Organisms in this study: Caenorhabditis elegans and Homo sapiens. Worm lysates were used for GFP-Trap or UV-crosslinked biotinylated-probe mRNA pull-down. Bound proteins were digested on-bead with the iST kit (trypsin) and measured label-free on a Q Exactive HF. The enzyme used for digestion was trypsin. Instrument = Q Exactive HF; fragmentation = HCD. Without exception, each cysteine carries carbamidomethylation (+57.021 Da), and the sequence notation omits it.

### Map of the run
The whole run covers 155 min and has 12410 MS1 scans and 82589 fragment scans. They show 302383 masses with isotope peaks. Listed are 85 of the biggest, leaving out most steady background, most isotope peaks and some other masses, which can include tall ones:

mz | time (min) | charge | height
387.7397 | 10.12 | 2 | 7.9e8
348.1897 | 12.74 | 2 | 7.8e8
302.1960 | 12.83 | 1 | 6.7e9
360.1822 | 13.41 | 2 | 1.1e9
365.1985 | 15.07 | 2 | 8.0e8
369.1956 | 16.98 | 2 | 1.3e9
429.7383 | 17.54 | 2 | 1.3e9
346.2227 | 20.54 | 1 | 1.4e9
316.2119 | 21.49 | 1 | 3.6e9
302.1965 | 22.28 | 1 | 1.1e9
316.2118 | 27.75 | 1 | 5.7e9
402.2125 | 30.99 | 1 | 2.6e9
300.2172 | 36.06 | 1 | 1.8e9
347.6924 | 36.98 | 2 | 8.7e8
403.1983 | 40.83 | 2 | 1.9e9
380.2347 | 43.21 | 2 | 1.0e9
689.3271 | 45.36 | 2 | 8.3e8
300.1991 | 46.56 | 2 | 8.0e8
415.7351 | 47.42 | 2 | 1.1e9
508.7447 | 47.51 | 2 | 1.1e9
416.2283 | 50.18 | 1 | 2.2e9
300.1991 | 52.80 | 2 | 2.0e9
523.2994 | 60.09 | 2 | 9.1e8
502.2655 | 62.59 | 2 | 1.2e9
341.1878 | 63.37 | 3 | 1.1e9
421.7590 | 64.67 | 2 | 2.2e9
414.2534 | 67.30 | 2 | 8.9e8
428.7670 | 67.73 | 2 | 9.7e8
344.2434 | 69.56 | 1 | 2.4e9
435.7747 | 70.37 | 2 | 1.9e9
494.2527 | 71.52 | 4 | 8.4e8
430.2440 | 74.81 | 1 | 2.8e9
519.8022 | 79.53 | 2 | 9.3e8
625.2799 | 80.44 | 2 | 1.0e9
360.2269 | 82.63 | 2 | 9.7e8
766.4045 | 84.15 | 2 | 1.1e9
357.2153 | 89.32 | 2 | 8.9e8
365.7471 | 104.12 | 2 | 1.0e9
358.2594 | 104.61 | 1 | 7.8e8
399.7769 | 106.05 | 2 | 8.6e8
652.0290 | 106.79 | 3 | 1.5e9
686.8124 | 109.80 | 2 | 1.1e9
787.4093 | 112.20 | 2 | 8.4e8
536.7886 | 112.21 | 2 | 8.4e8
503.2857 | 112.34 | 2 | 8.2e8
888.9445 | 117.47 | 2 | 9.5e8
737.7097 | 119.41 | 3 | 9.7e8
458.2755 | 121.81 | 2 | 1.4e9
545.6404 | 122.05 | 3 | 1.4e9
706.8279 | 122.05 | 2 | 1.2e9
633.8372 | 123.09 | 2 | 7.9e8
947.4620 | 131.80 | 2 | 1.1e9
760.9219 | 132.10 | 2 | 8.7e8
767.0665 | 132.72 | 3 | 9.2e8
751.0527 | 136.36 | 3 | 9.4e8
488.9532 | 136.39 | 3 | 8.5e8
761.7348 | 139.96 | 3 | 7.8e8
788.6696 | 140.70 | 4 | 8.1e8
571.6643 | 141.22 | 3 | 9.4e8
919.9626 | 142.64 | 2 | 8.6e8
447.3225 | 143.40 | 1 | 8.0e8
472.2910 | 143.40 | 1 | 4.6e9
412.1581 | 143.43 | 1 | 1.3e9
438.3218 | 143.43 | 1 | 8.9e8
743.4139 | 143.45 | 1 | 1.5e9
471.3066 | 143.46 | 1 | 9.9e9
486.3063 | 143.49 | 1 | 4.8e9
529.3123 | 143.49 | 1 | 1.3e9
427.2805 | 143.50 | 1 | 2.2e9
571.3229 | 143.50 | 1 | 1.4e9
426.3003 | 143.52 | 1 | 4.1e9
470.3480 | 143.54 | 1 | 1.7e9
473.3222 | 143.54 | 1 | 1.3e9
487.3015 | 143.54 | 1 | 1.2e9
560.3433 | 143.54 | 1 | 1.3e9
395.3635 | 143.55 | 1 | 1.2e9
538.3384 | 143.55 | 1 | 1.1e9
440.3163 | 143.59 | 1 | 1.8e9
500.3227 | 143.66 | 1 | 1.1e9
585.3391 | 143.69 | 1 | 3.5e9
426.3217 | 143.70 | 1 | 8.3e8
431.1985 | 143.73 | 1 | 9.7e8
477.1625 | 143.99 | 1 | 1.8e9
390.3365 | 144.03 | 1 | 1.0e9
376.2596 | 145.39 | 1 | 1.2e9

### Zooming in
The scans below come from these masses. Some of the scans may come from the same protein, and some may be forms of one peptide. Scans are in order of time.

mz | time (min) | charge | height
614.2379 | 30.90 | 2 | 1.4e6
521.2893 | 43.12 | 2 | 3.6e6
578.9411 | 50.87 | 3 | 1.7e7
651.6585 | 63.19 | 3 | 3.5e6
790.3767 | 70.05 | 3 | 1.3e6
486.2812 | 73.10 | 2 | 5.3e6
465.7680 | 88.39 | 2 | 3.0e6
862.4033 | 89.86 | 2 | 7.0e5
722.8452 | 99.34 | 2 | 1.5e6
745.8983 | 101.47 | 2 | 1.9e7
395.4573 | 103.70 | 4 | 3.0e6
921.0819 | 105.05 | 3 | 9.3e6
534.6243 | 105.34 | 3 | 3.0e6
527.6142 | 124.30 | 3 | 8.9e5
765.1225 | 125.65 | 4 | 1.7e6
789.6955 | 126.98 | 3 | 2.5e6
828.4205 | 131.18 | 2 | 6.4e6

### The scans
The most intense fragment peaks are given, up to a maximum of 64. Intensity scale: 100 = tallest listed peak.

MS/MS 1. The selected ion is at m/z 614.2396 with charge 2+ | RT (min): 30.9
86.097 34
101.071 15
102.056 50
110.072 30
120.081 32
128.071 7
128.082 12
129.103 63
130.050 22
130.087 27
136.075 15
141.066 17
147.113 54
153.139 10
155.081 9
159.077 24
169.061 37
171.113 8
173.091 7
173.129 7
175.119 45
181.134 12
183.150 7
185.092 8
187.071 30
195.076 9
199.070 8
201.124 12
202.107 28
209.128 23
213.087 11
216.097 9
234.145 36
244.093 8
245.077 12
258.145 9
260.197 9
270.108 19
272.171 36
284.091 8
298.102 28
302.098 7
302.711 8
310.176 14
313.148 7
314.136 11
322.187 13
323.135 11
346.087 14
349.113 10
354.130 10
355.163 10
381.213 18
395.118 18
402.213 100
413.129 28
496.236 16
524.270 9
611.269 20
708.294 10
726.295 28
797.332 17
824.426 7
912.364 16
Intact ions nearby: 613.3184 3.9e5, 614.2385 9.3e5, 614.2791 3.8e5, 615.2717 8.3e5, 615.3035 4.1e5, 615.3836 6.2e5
Peak labels: {"102.056": "a1", "120.081": "imm. F", "129.103": "y1-H2O", "130.087": "y1-NH3", "147.113": "y1", "159.077": "a2", "169.061": "b2-H2O", "187.071": "b2", "234.145": "y2", "298.102": "b3-H2O", "302.098": "internal-GED", "346.087": "internal-DDD", "381.213": "y3", "413.129": "b4-H2O", "496.236": "y4", "611.269": "y5", "726.295": "y6", "797.332": "y7", "912.364": "y8"}
Sequence: EGEDADDDFSK [near certain, 99%]

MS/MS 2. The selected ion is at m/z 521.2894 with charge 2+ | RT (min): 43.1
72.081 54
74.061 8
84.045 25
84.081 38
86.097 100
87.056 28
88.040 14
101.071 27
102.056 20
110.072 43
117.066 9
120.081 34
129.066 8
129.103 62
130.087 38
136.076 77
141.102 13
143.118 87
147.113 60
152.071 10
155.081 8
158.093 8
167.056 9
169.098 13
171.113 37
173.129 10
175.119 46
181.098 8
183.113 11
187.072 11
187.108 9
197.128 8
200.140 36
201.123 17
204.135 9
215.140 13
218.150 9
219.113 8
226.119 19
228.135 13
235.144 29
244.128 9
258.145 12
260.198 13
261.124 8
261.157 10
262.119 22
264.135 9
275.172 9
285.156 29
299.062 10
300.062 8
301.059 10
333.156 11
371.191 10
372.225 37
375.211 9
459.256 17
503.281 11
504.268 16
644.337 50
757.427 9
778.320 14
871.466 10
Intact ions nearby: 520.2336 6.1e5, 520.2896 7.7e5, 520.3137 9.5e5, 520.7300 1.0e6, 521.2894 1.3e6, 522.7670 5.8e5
Peak labels: {"84.045": "imm. Q-NH3", "84.081": "imm. K-NH3", "86.097": "imm. L/I", "87.056": "imm. N", "101.071": "imm. Q", "129.103": "y1-H2O", "130.087": "y1-NH3", "143.118": "a2", "147.113": "y1", "171.113": "b2", "258.145": "y2-NH3", "275.172": "y2", "285.156": "b3", "372.225": "y3", "459.256": "y4", "644.337": "y6", "757.427": "y7", "871.466": "y8"}
Sequence: GINIGQSPQK [near certain, 99%]

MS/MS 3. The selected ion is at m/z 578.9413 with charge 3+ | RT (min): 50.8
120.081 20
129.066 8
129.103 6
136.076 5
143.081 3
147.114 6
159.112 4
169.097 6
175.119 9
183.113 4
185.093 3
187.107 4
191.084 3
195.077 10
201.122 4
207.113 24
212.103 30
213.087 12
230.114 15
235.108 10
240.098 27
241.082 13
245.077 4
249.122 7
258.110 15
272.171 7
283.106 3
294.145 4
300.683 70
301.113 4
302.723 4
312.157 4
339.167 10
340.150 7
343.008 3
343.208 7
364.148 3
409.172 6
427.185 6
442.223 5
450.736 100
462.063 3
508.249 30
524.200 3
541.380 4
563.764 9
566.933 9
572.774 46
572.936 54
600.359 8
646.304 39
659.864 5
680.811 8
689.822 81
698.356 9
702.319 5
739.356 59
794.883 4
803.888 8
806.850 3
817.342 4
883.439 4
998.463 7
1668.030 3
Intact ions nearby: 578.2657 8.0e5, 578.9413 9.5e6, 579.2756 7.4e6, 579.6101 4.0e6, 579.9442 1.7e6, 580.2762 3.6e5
Peak labels: {"120.081": "imm. F", "159.112": "internal-VS-CO", "169.097": "internal-AP", "175.119": "y1", "187.107": "internal-VS", "207.113": "internal-SF-CO", "230.114": "a2", "235.108": "internal-SF", "240.098": "b2-H2O", "241.082": "b2-NH3", "245.077": "internal-ED", "258.110": "b2", "272.171": "y2", "300.683": "y5++", "301.113": "internal-DGQ", "339.167": "b3-H2O", "340.150": "b3-NH3", "343.208": "y3", "364.148": "internal-SFE", "427.185": "b4-NH3", "442.223": "y8-NH3++", "450.736": "y8++", "508.249": "y9++", "563.764": "y10-H2O++", "572.774": "y10++", "572.936": "precursor-H2O+++", "600.359": "y5", "646.304": "y11++", "680.811": "y12-H2O++", "689.822": "y12++", "698.356": "y6-NH3", "739.356": "y13++", "817.342": "b7-H2O", "883.439": "y8-NH3", "998.463": "y9-NH3"}
Sequence: QEVSFEDGQDTRAPR [near certain, 99%]

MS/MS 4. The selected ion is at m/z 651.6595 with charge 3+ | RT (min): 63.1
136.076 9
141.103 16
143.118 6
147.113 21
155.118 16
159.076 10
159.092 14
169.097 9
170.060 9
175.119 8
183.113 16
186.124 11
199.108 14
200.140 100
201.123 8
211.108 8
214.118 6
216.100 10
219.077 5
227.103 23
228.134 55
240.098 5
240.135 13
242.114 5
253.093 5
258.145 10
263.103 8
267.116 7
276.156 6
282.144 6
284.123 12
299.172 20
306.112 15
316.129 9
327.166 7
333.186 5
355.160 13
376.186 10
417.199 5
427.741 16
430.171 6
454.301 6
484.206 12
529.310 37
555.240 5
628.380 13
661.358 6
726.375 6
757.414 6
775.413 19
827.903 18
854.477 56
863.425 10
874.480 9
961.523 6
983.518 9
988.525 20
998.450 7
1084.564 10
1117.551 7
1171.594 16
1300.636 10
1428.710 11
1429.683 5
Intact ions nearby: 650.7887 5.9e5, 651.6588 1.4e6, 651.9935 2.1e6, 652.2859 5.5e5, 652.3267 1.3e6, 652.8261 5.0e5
Peak labels: {"141.103": "internal-AP-CO", "147.113": "y1", "169.097": "internal-AP", "199.108": "internal-PE-CO", "200.140": "a2", "211.108": "b2-NH3", "227.103": "internal-PE", "228.134": "b2", "258.145": "y2-H2O", "276.156": "y2", "282.144": "b3-NH3", "284.123": "internal-PEG", "299.172": "b3", "355.160": "internal-APEG", "427.741": "y7++", "484.206": "internal-PEGAE", "529.310": "y4", "628.380": "y5", "757.414": "y6", "827.903": "y15++", "854.477": "y7", "863.425": "y16++", "983.518": "y8", "1084.564": "y9", "1171.594": "y10", "1300.636": "y11", "1428.710": "y13"}
Sequence: NIAPEGAESTEPEVPREK [near certain, 99%]

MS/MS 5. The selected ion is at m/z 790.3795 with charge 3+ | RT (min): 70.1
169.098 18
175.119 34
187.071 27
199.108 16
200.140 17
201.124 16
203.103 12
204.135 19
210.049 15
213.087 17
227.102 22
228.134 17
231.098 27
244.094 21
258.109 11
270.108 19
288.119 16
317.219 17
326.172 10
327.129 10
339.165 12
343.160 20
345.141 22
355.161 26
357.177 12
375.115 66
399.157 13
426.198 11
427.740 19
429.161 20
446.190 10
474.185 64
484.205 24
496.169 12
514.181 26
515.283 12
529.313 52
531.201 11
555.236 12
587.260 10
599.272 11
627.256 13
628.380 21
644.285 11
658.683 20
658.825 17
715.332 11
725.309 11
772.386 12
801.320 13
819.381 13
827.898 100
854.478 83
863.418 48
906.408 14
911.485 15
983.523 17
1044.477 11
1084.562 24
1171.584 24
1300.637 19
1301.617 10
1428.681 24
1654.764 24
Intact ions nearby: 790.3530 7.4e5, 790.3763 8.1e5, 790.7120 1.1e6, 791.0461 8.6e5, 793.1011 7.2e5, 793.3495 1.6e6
Compared with scan 4, the neutral mass is about 416.16 Da heavier. Shared peaks include that scan's y7++, y8, y9, y10, y11, y13, y15++ and y16++. Moved by the same mass: that scan's b2 to 644.285 (b6 here), b3 to 715.332 (b7 here).
Peak labels: {"169.098": "internal-AP", "187.071": "b2", "199.108": "internal-PE-CO", "200.140": "internal-NI-CO", "203.103": "internal-ET-CO", "213.087": "internal-ET-H2O", "227.102": "internal-PE", "228.134": "internal-NI", "231.098": "internal-ET", "244.094": "internal-EN", "258.109": "internal-EGA", "270.108": "b3-H2O", "288.119": "b3", "326.172": "internal-PEV", "327.129": "internal-TEN-H2O", "339.165": "internal-ENI-H2O", "345.141": "internal-TEN", "355.161": "internal-APEG", "357.177": "internal-ENI", "399.157": "b4-H2O", "427.740": "y7++", "474.185": "internal-ETEN", "484.205": "internal-PEGAE", "514.181": "b5-NH3", "529.313": "y4", "531.201": "b5", "627.256": "b6-NH3", "628.380": "y5", "644.285": "b6", "715.332": "b7", "819.381": "y15-NH3++", "827.898": "y15++", "854.478": "y7", "863.418": "y16++", "983.523": "y8", "1084.562": "y9", "1171.584": "y10", "1300.637": "y11", "1428.681": "y13", "1654.764": "y15"}
Sequence: GETENIAPEGAESTEPEVPREK [near certain, 99%]

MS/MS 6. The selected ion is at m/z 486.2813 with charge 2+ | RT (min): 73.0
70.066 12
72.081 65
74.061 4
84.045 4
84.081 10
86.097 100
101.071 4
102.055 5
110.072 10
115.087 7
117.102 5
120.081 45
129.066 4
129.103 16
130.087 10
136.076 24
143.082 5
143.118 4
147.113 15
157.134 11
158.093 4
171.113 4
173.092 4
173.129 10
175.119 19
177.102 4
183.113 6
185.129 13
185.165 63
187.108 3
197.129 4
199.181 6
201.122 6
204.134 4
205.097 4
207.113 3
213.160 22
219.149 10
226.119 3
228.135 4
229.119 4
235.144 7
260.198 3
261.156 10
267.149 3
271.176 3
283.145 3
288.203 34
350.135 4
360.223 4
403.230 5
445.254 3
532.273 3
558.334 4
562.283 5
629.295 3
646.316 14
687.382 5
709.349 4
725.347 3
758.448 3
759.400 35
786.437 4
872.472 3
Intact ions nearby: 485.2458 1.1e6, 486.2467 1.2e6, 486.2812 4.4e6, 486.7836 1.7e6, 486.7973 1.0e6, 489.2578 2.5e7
Peak labels: {"72.081": "imm. V", "84.045": "imm. E-H2O", "86.097": "imm. L/I", "102.055": "imm. E", "158.093": "y1-NH3", "175.119": "y1", "185.165": "a2", "201.122": "internal-DL-CO", "213.160": "b2", "228.135": "internal-LN", "229.119": "internal-DL", "271.176": "y2-NH3", "288.203": "y2", "403.230": "y3", "532.273": "y4", "629.295": "y5-NH3", "646.316": "y5", "759.400": "y6"}
Sequence: VILNEDLR [near certain, 99%]

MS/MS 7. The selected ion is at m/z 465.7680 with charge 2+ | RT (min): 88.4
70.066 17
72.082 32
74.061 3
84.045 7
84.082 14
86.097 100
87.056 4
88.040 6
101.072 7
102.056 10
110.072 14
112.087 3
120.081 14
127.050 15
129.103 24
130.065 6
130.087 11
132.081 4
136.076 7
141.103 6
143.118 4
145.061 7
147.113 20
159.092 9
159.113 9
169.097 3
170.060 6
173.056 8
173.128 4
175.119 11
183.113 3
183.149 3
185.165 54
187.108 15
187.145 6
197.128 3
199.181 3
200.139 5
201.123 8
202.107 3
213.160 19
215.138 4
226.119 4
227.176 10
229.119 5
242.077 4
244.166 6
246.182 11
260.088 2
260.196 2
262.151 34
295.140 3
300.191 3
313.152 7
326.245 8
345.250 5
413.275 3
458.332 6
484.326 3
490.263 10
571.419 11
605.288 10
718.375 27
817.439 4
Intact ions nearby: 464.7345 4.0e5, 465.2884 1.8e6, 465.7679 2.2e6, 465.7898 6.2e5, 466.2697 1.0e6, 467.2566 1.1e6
Peak labels: {"72.082": "imm. V", "86.097": "imm. L/I", "88.040": "imm. D", "112.087": "imm. R-NH3", "175.119": "y1", "185.165": "a2", "201.123": "internal-LD-CO", "213.160": "b2", "229.119": "internal-LD", "262.151": "y2", "326.245": "b3", "490.263": "y4", "605.288": "y5", "718.375": "y6", "817.439": "y7"}
Sequence: IVLDLDSR [near certain, 99%]
Probable second peptide in the scan: GDSVILVVK, 2+, precursor 465.29. Ions: y1 147.113, b2 173.056, y2 246.182, b3 260.088, y3 345.250, y4 458.332, y5 571.419

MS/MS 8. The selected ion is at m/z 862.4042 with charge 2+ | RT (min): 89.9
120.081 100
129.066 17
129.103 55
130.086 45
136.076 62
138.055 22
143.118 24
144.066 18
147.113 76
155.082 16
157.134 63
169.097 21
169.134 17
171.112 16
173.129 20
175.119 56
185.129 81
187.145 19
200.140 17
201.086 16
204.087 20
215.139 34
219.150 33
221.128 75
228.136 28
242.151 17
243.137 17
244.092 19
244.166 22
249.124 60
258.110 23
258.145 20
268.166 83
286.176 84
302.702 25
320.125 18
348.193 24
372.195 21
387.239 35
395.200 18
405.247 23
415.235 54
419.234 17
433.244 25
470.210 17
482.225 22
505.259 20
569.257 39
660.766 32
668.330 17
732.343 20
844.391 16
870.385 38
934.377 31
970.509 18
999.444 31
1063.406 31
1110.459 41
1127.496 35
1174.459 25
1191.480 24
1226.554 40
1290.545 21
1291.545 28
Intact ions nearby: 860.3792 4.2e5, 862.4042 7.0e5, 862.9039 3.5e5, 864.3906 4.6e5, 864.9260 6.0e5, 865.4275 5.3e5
Peak labels: {"120.081": "imm. F", "129.103": "y1-H2O", "130.086": "y1-NH3", "136.076": "imm. Y", "147.113": "y1", "157.134": "a2", "185.129": "b2", "187.145": "internal-LT-CO", "200.140": "internal-VQ-CO", "215.139": "internal-LT", "221.128": "internal-TF-CO", "228.136": "internal-VQ", "249.124": "internal-TF", "258.110": "internal-QE", "268.166": "b3-H2O", "286.176": "b3", "348.193": "internal-TFV", "395.200": "y3", "405.247": "a4", "415.235": "b4-H2O", "433.244": "b4", "482.225": "y4", "505.259": "y5-CH4SO", "569.257": "y5", "870.385": "y8-CH4SO", "934.377": "y8", "1063.406": "y9", "1174.459": "y10-NH3", "1191.480": "y10", "1226.554": "y11-CH4SO", "1290.545": "y11", "1291.545": "y11 M+1"}
Sequence: ALTFVQESDYSSM[+15.9949]TK at M+1 [near certain, 99%]

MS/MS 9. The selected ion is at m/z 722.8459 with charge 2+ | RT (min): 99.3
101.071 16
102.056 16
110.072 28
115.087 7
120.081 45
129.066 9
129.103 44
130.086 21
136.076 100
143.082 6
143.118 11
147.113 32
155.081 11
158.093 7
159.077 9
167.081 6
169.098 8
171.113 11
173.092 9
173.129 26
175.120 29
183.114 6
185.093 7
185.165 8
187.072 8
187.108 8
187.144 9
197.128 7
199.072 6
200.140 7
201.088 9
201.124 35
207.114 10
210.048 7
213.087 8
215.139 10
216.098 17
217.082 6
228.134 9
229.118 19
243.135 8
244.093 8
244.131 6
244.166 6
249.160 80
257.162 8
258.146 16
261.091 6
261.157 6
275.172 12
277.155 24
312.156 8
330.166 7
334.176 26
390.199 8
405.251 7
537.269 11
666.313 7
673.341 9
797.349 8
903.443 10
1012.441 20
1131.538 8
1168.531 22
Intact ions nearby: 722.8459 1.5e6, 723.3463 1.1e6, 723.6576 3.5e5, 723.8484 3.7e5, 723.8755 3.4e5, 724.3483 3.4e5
Peak labels: {"101.071": "imm. Q", "102.056": "imm. E", "120.081": "imm. F", "129.103": "y1-H2O", "130.086": "y1-NH3", "136.076": "imm. Y", "143.118": "internal-IG-CO", "147.113": "y1", "169.098": "internal-VS-H2O", "171.113": "internal-IG", "187.108": "internal-VS", "216.098": "internal-SQ", "244.093": "internal-DQ", "244.131": "internal-GVS", "249.160": "a2", "257.162": "y2-H2O", "258.146": "y2-NH3", "261.091": "internal-ME", "275.172": "y2", "277.155": "b2", "334.176": "b3", "390.199": "y3", "537.269": "y4", "666.313": "y5", "797.349": "y6", "1012.441": "y8", "1168.531": "y10"}
Sequence: YIGVSQMEFDQK [near certain, 99%]

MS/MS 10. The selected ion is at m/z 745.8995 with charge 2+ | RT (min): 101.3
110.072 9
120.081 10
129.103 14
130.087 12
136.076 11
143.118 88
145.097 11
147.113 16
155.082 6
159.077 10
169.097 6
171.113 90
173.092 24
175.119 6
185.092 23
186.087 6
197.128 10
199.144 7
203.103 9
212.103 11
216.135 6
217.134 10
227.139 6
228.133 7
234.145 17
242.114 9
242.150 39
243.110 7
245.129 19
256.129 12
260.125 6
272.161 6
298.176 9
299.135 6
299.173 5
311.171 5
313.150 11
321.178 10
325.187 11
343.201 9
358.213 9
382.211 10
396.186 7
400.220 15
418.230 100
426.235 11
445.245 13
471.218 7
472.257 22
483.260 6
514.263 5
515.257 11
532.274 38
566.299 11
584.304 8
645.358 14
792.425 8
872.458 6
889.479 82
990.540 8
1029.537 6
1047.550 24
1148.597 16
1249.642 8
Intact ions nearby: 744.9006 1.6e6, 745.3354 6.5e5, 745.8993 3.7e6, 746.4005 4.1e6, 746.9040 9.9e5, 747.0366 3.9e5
Peak labels: {"120.081": "imm. F", "129.103": "y1-H2O", "130.087": "y1-NH3", "143.118": "a2", "145.097": "internal-AT-CO", "147.113": "y1", "155.082": "internal-AT-H2O", "159.077": "internal-TG", "171.113": "b2", "173.092": "internal-AT", "185.092": "internal-PS", "203.103": "internal-TT", "212.103": "internal-NP", "216.135": "y2-H2O", "217.134": "internal-PF-CO", "228.133": "internal-LN", "234.145": "y2", "242.114": "internal-TTG-H2O", "242.150": "b3", "245.129": "internal-PF", "256.129": "internal-GTP", "260.125": "internal-TTG", "299.135": "internal-NPS", "321.178": "y3", "325.187": "b4-H2O", "343.201": "b4", "358.213": "internal-PFL", "400.220": "y4-H2O", "418.230": "y4", "426.235": "b5-H2O", "445.245": "y8++", "472.257": "internal-PFLN", "483.260": "b6-H2O", "514.263": "y5-H2O", "532.274": "y5", "584.304": "b7-H2O", "645.358": "y6", "792.425": "y7", "872.458": "y8-NH3", "889.479": "y8", "1029.537": "y10-H2O", "1047.550": "y10", "1148.597": "y11", "1249.642": "y12"}
Sequence: GIATTGTPFLNPSSK [near certain, 99%]

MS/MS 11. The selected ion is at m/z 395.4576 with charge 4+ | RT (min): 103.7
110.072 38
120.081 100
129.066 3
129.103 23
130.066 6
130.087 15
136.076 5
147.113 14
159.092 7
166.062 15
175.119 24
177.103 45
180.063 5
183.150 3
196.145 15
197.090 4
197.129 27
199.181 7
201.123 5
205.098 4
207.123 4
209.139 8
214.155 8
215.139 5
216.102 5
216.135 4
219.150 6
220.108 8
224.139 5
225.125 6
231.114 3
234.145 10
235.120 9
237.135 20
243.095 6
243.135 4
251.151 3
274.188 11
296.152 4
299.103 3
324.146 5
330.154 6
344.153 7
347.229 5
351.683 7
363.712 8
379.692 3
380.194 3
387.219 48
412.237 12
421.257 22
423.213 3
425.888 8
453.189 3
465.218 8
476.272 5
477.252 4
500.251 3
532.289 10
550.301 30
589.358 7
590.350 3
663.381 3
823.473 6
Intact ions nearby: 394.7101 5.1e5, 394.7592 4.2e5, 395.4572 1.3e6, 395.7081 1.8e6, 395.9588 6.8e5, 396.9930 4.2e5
Peak labels: {"110.072": "imm. H", "120.081": "imm. F", "129.103": "y1-H2O", "130.087": "y1-NH3", "147.113": "y1", "159.092": "imm. W", "177.103": "a2", "201.123": "internal-IS", "205.098": "b2", "207.123": "internal-PH-CO", "209.139": "internal-VH-CO", "215.139": "internal-LE-CO", "216.135": "y2-H2O", "225.125": "internal-LE-H2O", "234.145": "y2", "235.120": "internal-PH", "237.135": "internal-VH", "243.135": "internal-LE", "251.151": "internal-HL", "296.152": "internal-HW-CO", "324.146": "internal-HW", "347.229": "y3", "363.712": "y6++", "380.194": "internal-HLE", "412.237": "y7++", "423.213": "b4-H2O", "425.888": "y10+++", "453.189": "internal-HWE", "476.272": "y4", "589.358": "y5", "823.473": "y7"}
Sequence: GFVHWEPHLEISK [near certain, 99%]

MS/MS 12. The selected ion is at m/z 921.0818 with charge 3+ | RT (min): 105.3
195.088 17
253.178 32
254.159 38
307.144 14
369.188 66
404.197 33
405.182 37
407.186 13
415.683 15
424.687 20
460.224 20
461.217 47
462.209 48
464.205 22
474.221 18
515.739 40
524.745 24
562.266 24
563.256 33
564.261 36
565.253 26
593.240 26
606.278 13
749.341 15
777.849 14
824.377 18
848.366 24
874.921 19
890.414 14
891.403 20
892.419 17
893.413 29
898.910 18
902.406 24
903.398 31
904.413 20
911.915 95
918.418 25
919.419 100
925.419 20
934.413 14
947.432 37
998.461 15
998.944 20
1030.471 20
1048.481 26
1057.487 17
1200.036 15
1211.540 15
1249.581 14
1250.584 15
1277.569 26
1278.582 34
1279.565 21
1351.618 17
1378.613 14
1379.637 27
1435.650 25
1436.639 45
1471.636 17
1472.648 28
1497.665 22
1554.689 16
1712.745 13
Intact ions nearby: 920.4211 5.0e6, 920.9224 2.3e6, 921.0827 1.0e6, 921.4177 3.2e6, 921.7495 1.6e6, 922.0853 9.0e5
Peak labels: {"195.088": "b2", "415.683": "b9-H2O++", "424.687": "b9++", "474.221": "b10++", "515.739": "b11-H2O++", "524.745": "b11++", "593.240": "b6", "606.278": "b12++", "749.341": "b15++", "777.849": "b16++", "848.366": "b9", "925.419": "b19-NH3++", "947.432": "b10", "998.461": "b20-H2O++", "998.944": "b20-NH3++", "1030.471": "b11-H2O", "1048.481": "b11", "1200.036": "b24++", "1211.540": "b12", "1351.618": "b14-H2O", "1497.665": "b15", "1554.689": "b16"}
Sequence: GHSSHSPSAVTYTGQGPNTFVNDGWAS [very likely, 90%]

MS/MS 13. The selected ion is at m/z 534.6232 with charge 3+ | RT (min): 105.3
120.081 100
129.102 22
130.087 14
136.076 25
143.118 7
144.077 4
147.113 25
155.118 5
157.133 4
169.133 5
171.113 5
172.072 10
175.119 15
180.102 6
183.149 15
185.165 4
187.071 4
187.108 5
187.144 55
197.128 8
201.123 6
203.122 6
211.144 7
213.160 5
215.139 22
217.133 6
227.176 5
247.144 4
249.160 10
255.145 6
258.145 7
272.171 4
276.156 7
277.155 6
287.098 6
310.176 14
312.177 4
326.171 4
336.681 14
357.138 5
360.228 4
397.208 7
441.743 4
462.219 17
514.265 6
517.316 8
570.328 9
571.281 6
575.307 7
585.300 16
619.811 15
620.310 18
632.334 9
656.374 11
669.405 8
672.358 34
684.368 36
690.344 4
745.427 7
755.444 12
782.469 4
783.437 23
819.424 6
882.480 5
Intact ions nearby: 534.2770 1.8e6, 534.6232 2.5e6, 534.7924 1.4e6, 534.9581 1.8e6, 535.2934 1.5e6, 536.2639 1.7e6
Peak labels: {"120.081": "imm. F", "129.102": "y1-H2O", "130.087": "y1-NH3", "143.118": "internal-AV-CO", "147.113": "y1", "171.113": "internal-AV", "183.149": "internal-PI-CO", "187.071": "internal-GE", "211.144": "internal-PI", "247.144": "internal-VF", "258.145": "y2-H2O", "276.156": "y2", "336.681": "y6++", "397.208": "internal-PIGE", "462.219": "y4", "514.265": "b4", "575.307": "y5", "585.300": "b5", "656.374": "a6", "672.358": "y6", "684.368": "b6", "755.444": "a7", "783.437": "b7", "819.424": "y7"}
Sequence: ERVEAVVFPIGEEK [near certain, 99%]

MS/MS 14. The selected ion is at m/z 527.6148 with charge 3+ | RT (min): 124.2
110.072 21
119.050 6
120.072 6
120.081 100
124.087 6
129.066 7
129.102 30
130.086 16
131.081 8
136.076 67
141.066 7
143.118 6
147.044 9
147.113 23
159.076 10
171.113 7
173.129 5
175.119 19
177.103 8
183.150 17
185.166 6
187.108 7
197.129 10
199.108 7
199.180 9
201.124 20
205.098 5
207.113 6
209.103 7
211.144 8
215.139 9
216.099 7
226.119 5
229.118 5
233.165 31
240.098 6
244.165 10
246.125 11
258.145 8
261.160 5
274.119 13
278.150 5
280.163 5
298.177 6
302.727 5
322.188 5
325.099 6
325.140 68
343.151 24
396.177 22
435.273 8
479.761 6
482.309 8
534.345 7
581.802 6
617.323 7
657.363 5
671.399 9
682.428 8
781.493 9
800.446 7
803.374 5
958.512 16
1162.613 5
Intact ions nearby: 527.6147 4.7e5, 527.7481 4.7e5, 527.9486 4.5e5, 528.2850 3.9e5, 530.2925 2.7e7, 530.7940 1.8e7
Peak labels: {"110.072": "imm. H", "120.081": "imm. F", "175.119": "y1", "216.099": "internal-SAG", "233.165": "a2", "261.160": "b2", "322.188": "y2", "435.273": "y3", "479.761": "y8++", "534.345": "y4", "581.802": "y10++", "617.323": "y11++", "671.399": "y5", "800.446": "y6", "958.512": "y8", "1162.613": "y10"}
Sequence: IFSAGFGTEHVIFR [near certain, 99%]

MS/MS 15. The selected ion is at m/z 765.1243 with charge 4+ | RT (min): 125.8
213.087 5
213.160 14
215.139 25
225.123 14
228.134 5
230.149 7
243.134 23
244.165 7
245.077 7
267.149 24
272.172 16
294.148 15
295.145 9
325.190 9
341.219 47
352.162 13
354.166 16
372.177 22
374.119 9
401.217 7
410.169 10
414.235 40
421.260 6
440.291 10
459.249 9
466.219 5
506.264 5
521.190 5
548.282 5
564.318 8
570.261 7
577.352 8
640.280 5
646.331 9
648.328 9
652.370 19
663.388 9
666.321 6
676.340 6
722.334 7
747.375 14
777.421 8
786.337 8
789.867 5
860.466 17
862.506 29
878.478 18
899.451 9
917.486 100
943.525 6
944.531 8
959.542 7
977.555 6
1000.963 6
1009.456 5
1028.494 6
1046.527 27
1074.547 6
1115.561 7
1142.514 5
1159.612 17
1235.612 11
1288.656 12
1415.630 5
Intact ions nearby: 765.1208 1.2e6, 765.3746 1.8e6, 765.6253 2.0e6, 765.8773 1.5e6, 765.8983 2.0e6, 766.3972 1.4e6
Peak labels: {"213.160": "b2", "230.149": "y2-CH4SO", "294.148": "y2", "506.264": "y4-CH4SO", "564.318": "b5", "570.261": "y4", "640.280": "y10++", "663.388": "b6", "722.334": "y6-CH4SO", "777.421": "b7", "786.337": "y6", "789.867": "y13++", "860.466": "b8-H2O", "878.478": "b8", "959.542": "b9-H2O", "977.555": "b9", "1142.514": "y9", "1235.612": "b22-H2O++"}
Sequence: VLVDHVNTVQTSWVAEHNEISEFEM[+15.9949]K [very likely, 90%]
Probable second peptide in the scan: EIELEPNEGVVFR, 2+, precursor 765.90. Ions: b2 243.134, b3 372.177, y3 421.260, y5 577.352, y8 917.486, y9 1046.527, y10 1159.612, y11 1288.656

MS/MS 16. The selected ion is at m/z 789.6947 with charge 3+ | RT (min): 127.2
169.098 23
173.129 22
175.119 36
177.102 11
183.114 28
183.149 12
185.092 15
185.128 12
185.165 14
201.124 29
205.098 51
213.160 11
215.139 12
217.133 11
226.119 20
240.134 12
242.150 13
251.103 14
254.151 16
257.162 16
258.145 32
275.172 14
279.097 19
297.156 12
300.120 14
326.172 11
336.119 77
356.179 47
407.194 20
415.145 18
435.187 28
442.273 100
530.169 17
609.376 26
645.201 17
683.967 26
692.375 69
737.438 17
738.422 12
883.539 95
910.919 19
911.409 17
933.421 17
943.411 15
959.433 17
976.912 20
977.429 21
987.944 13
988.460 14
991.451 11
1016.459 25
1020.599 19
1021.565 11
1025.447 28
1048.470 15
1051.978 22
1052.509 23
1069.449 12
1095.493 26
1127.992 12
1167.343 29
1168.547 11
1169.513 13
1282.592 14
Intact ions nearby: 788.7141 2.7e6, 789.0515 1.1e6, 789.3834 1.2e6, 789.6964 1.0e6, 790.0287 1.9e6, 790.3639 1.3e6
Peak labels: {"177.102": "a2", "205.098": "b2", "257.162": "y2-H2O", "258.145": "y2-NH3", "275.172": "y2", "300.120": "internal-PSD", "415.145": "internal-PSDD", "442.273": "y7++", "609.376": "internal-PRELI", "645.201": "internal-PSDDDD", "683.967": "y17+++", "883.539": "y7", "976.912": "y16++", "1025.447": "y17++"}
Sequence: FGLPSDDDDEYDDPRELIQK [very likely, 90%]

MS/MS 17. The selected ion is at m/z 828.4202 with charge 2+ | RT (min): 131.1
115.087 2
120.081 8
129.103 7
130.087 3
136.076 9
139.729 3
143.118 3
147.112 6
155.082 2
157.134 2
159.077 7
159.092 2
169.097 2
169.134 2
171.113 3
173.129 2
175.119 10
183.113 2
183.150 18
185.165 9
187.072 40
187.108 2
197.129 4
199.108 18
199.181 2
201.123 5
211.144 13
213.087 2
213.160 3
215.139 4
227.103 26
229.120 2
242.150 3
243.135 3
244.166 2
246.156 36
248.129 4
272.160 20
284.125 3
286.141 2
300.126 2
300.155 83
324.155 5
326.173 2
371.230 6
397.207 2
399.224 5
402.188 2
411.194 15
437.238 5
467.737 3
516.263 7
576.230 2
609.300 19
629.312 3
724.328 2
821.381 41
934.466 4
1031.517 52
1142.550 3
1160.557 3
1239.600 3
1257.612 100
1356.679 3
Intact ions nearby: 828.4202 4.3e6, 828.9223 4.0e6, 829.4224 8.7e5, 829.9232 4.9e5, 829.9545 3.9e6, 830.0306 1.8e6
Peak labels: {"120.081": "imm. F", "159.077": "a2", "169.134": "internal-VP-CO", "175.119": "y1", "183.150": "internal-PL-CO", "185.165": "internal-IV-CO", "187.072": "b2", "197.129": "internal-VP", "199.108": "internal-PE-CO", "211.144": "internal-PL", "213.087": "internal-PD", "213.160": "internal-IV", "215.139": "internal-EI-CO", "227.103": "internal-PE", "243.135": "internal-EI", "246.156": "y2", "272.160": "a3", "300.155": "b3", "324.155": "internal-PEP", "326.173": "internal-VPE", "371.230": "a4", "399.224": "b4", "402.188": "y7-H2O++", "411.194": "y7++", "437.238": "internal-PEPL", "467.737": "y8++", "516.263": "y9++", "576.230": "internal-PDTFD", "609.300": "y5", "629.312": "y11++", "724.328": "y6", "821.381": "y7", "934.466": "y8", "1031.517": "y9", "1142.550": "y10-H2O", "1160.557": "y10", "1239.600": "y11-H2O", "1257.612": "y11", "1356.679": "y12"}
Sequence: GEIVPEPLPDTFDAR [near certain, 99%]

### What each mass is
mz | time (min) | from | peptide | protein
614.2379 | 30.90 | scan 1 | EGEDADDDFSK | tdrd-3
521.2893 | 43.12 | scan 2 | GINIGQSPQK | cpr-3
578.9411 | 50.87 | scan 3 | QEVSFEDGQDTRAPR | vig-1
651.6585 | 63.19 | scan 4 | NIAPEGAESTEPEVPREK | vig-1
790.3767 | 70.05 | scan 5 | GETENIAPEGAESTEPEVPREK | vig-1
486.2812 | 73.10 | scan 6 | VILNEDLR | tdrd-3
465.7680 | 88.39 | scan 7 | IVLDLDSR | drh-3
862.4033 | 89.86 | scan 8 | ALTFVQESDYSSM[+15.9949]TK at M+1 | drh-3
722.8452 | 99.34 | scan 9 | YIGVSQMEFDQK | dnj-2
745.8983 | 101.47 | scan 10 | GIATTGTPFLNPSSK | nduf-7
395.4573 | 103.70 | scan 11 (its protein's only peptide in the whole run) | GFVHWEPHLEISK | rbc-2 (rests on one peptide)
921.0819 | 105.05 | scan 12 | GHSSHSPSAVTYTGQGPNTFVNDGWAS | cox-7c
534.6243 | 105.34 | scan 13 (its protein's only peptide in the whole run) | ERVEAVVFPIGEEK | tbc-1 (rests on one peptide)
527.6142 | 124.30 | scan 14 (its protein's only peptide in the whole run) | IFSAGFGTEHVIFR | ckc-1 (rests on one peptide)
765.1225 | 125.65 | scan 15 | VLVDHVNTVQTSWVAEHNEISEFEM[+15.9949]K | cpr-3
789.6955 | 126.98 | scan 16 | FGLPSDDDDEYDDPRELIQK | vig-1
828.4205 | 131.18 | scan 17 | GEIVPEPLPDTFDAR | cpr-3

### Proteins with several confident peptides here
- Scans 1 and 6: 2 peptides of Survival of motor neuron-related-splicing factor 30 (tdrd-3, Q965Q9). These scans cover residues 35-42 and 212-222 of its 605 residues.
- Scans 2, 15 and 17: 3 peptides of Cathepsin B-like cysteine proteinase 3 (cpr-3, P43507). These scans cover residues 24-59 and 85-99 of its 370 residues.
- Scans 3, 4, 5 and 16: 4 peptides of Hyaluronan/mRNA-binding protein domain-containing protein (vig-1, H2KYR1). These scans cover residues 13-32, 140-154 and 214-235 of its 378 residues.
- Scans 7 and 8: 2 peptides of Helicase ATP-binding domain-containing protein (drh-3, Q93413). These scans cover residues 1032-1046 and 1085-1092 of its 1119 residues.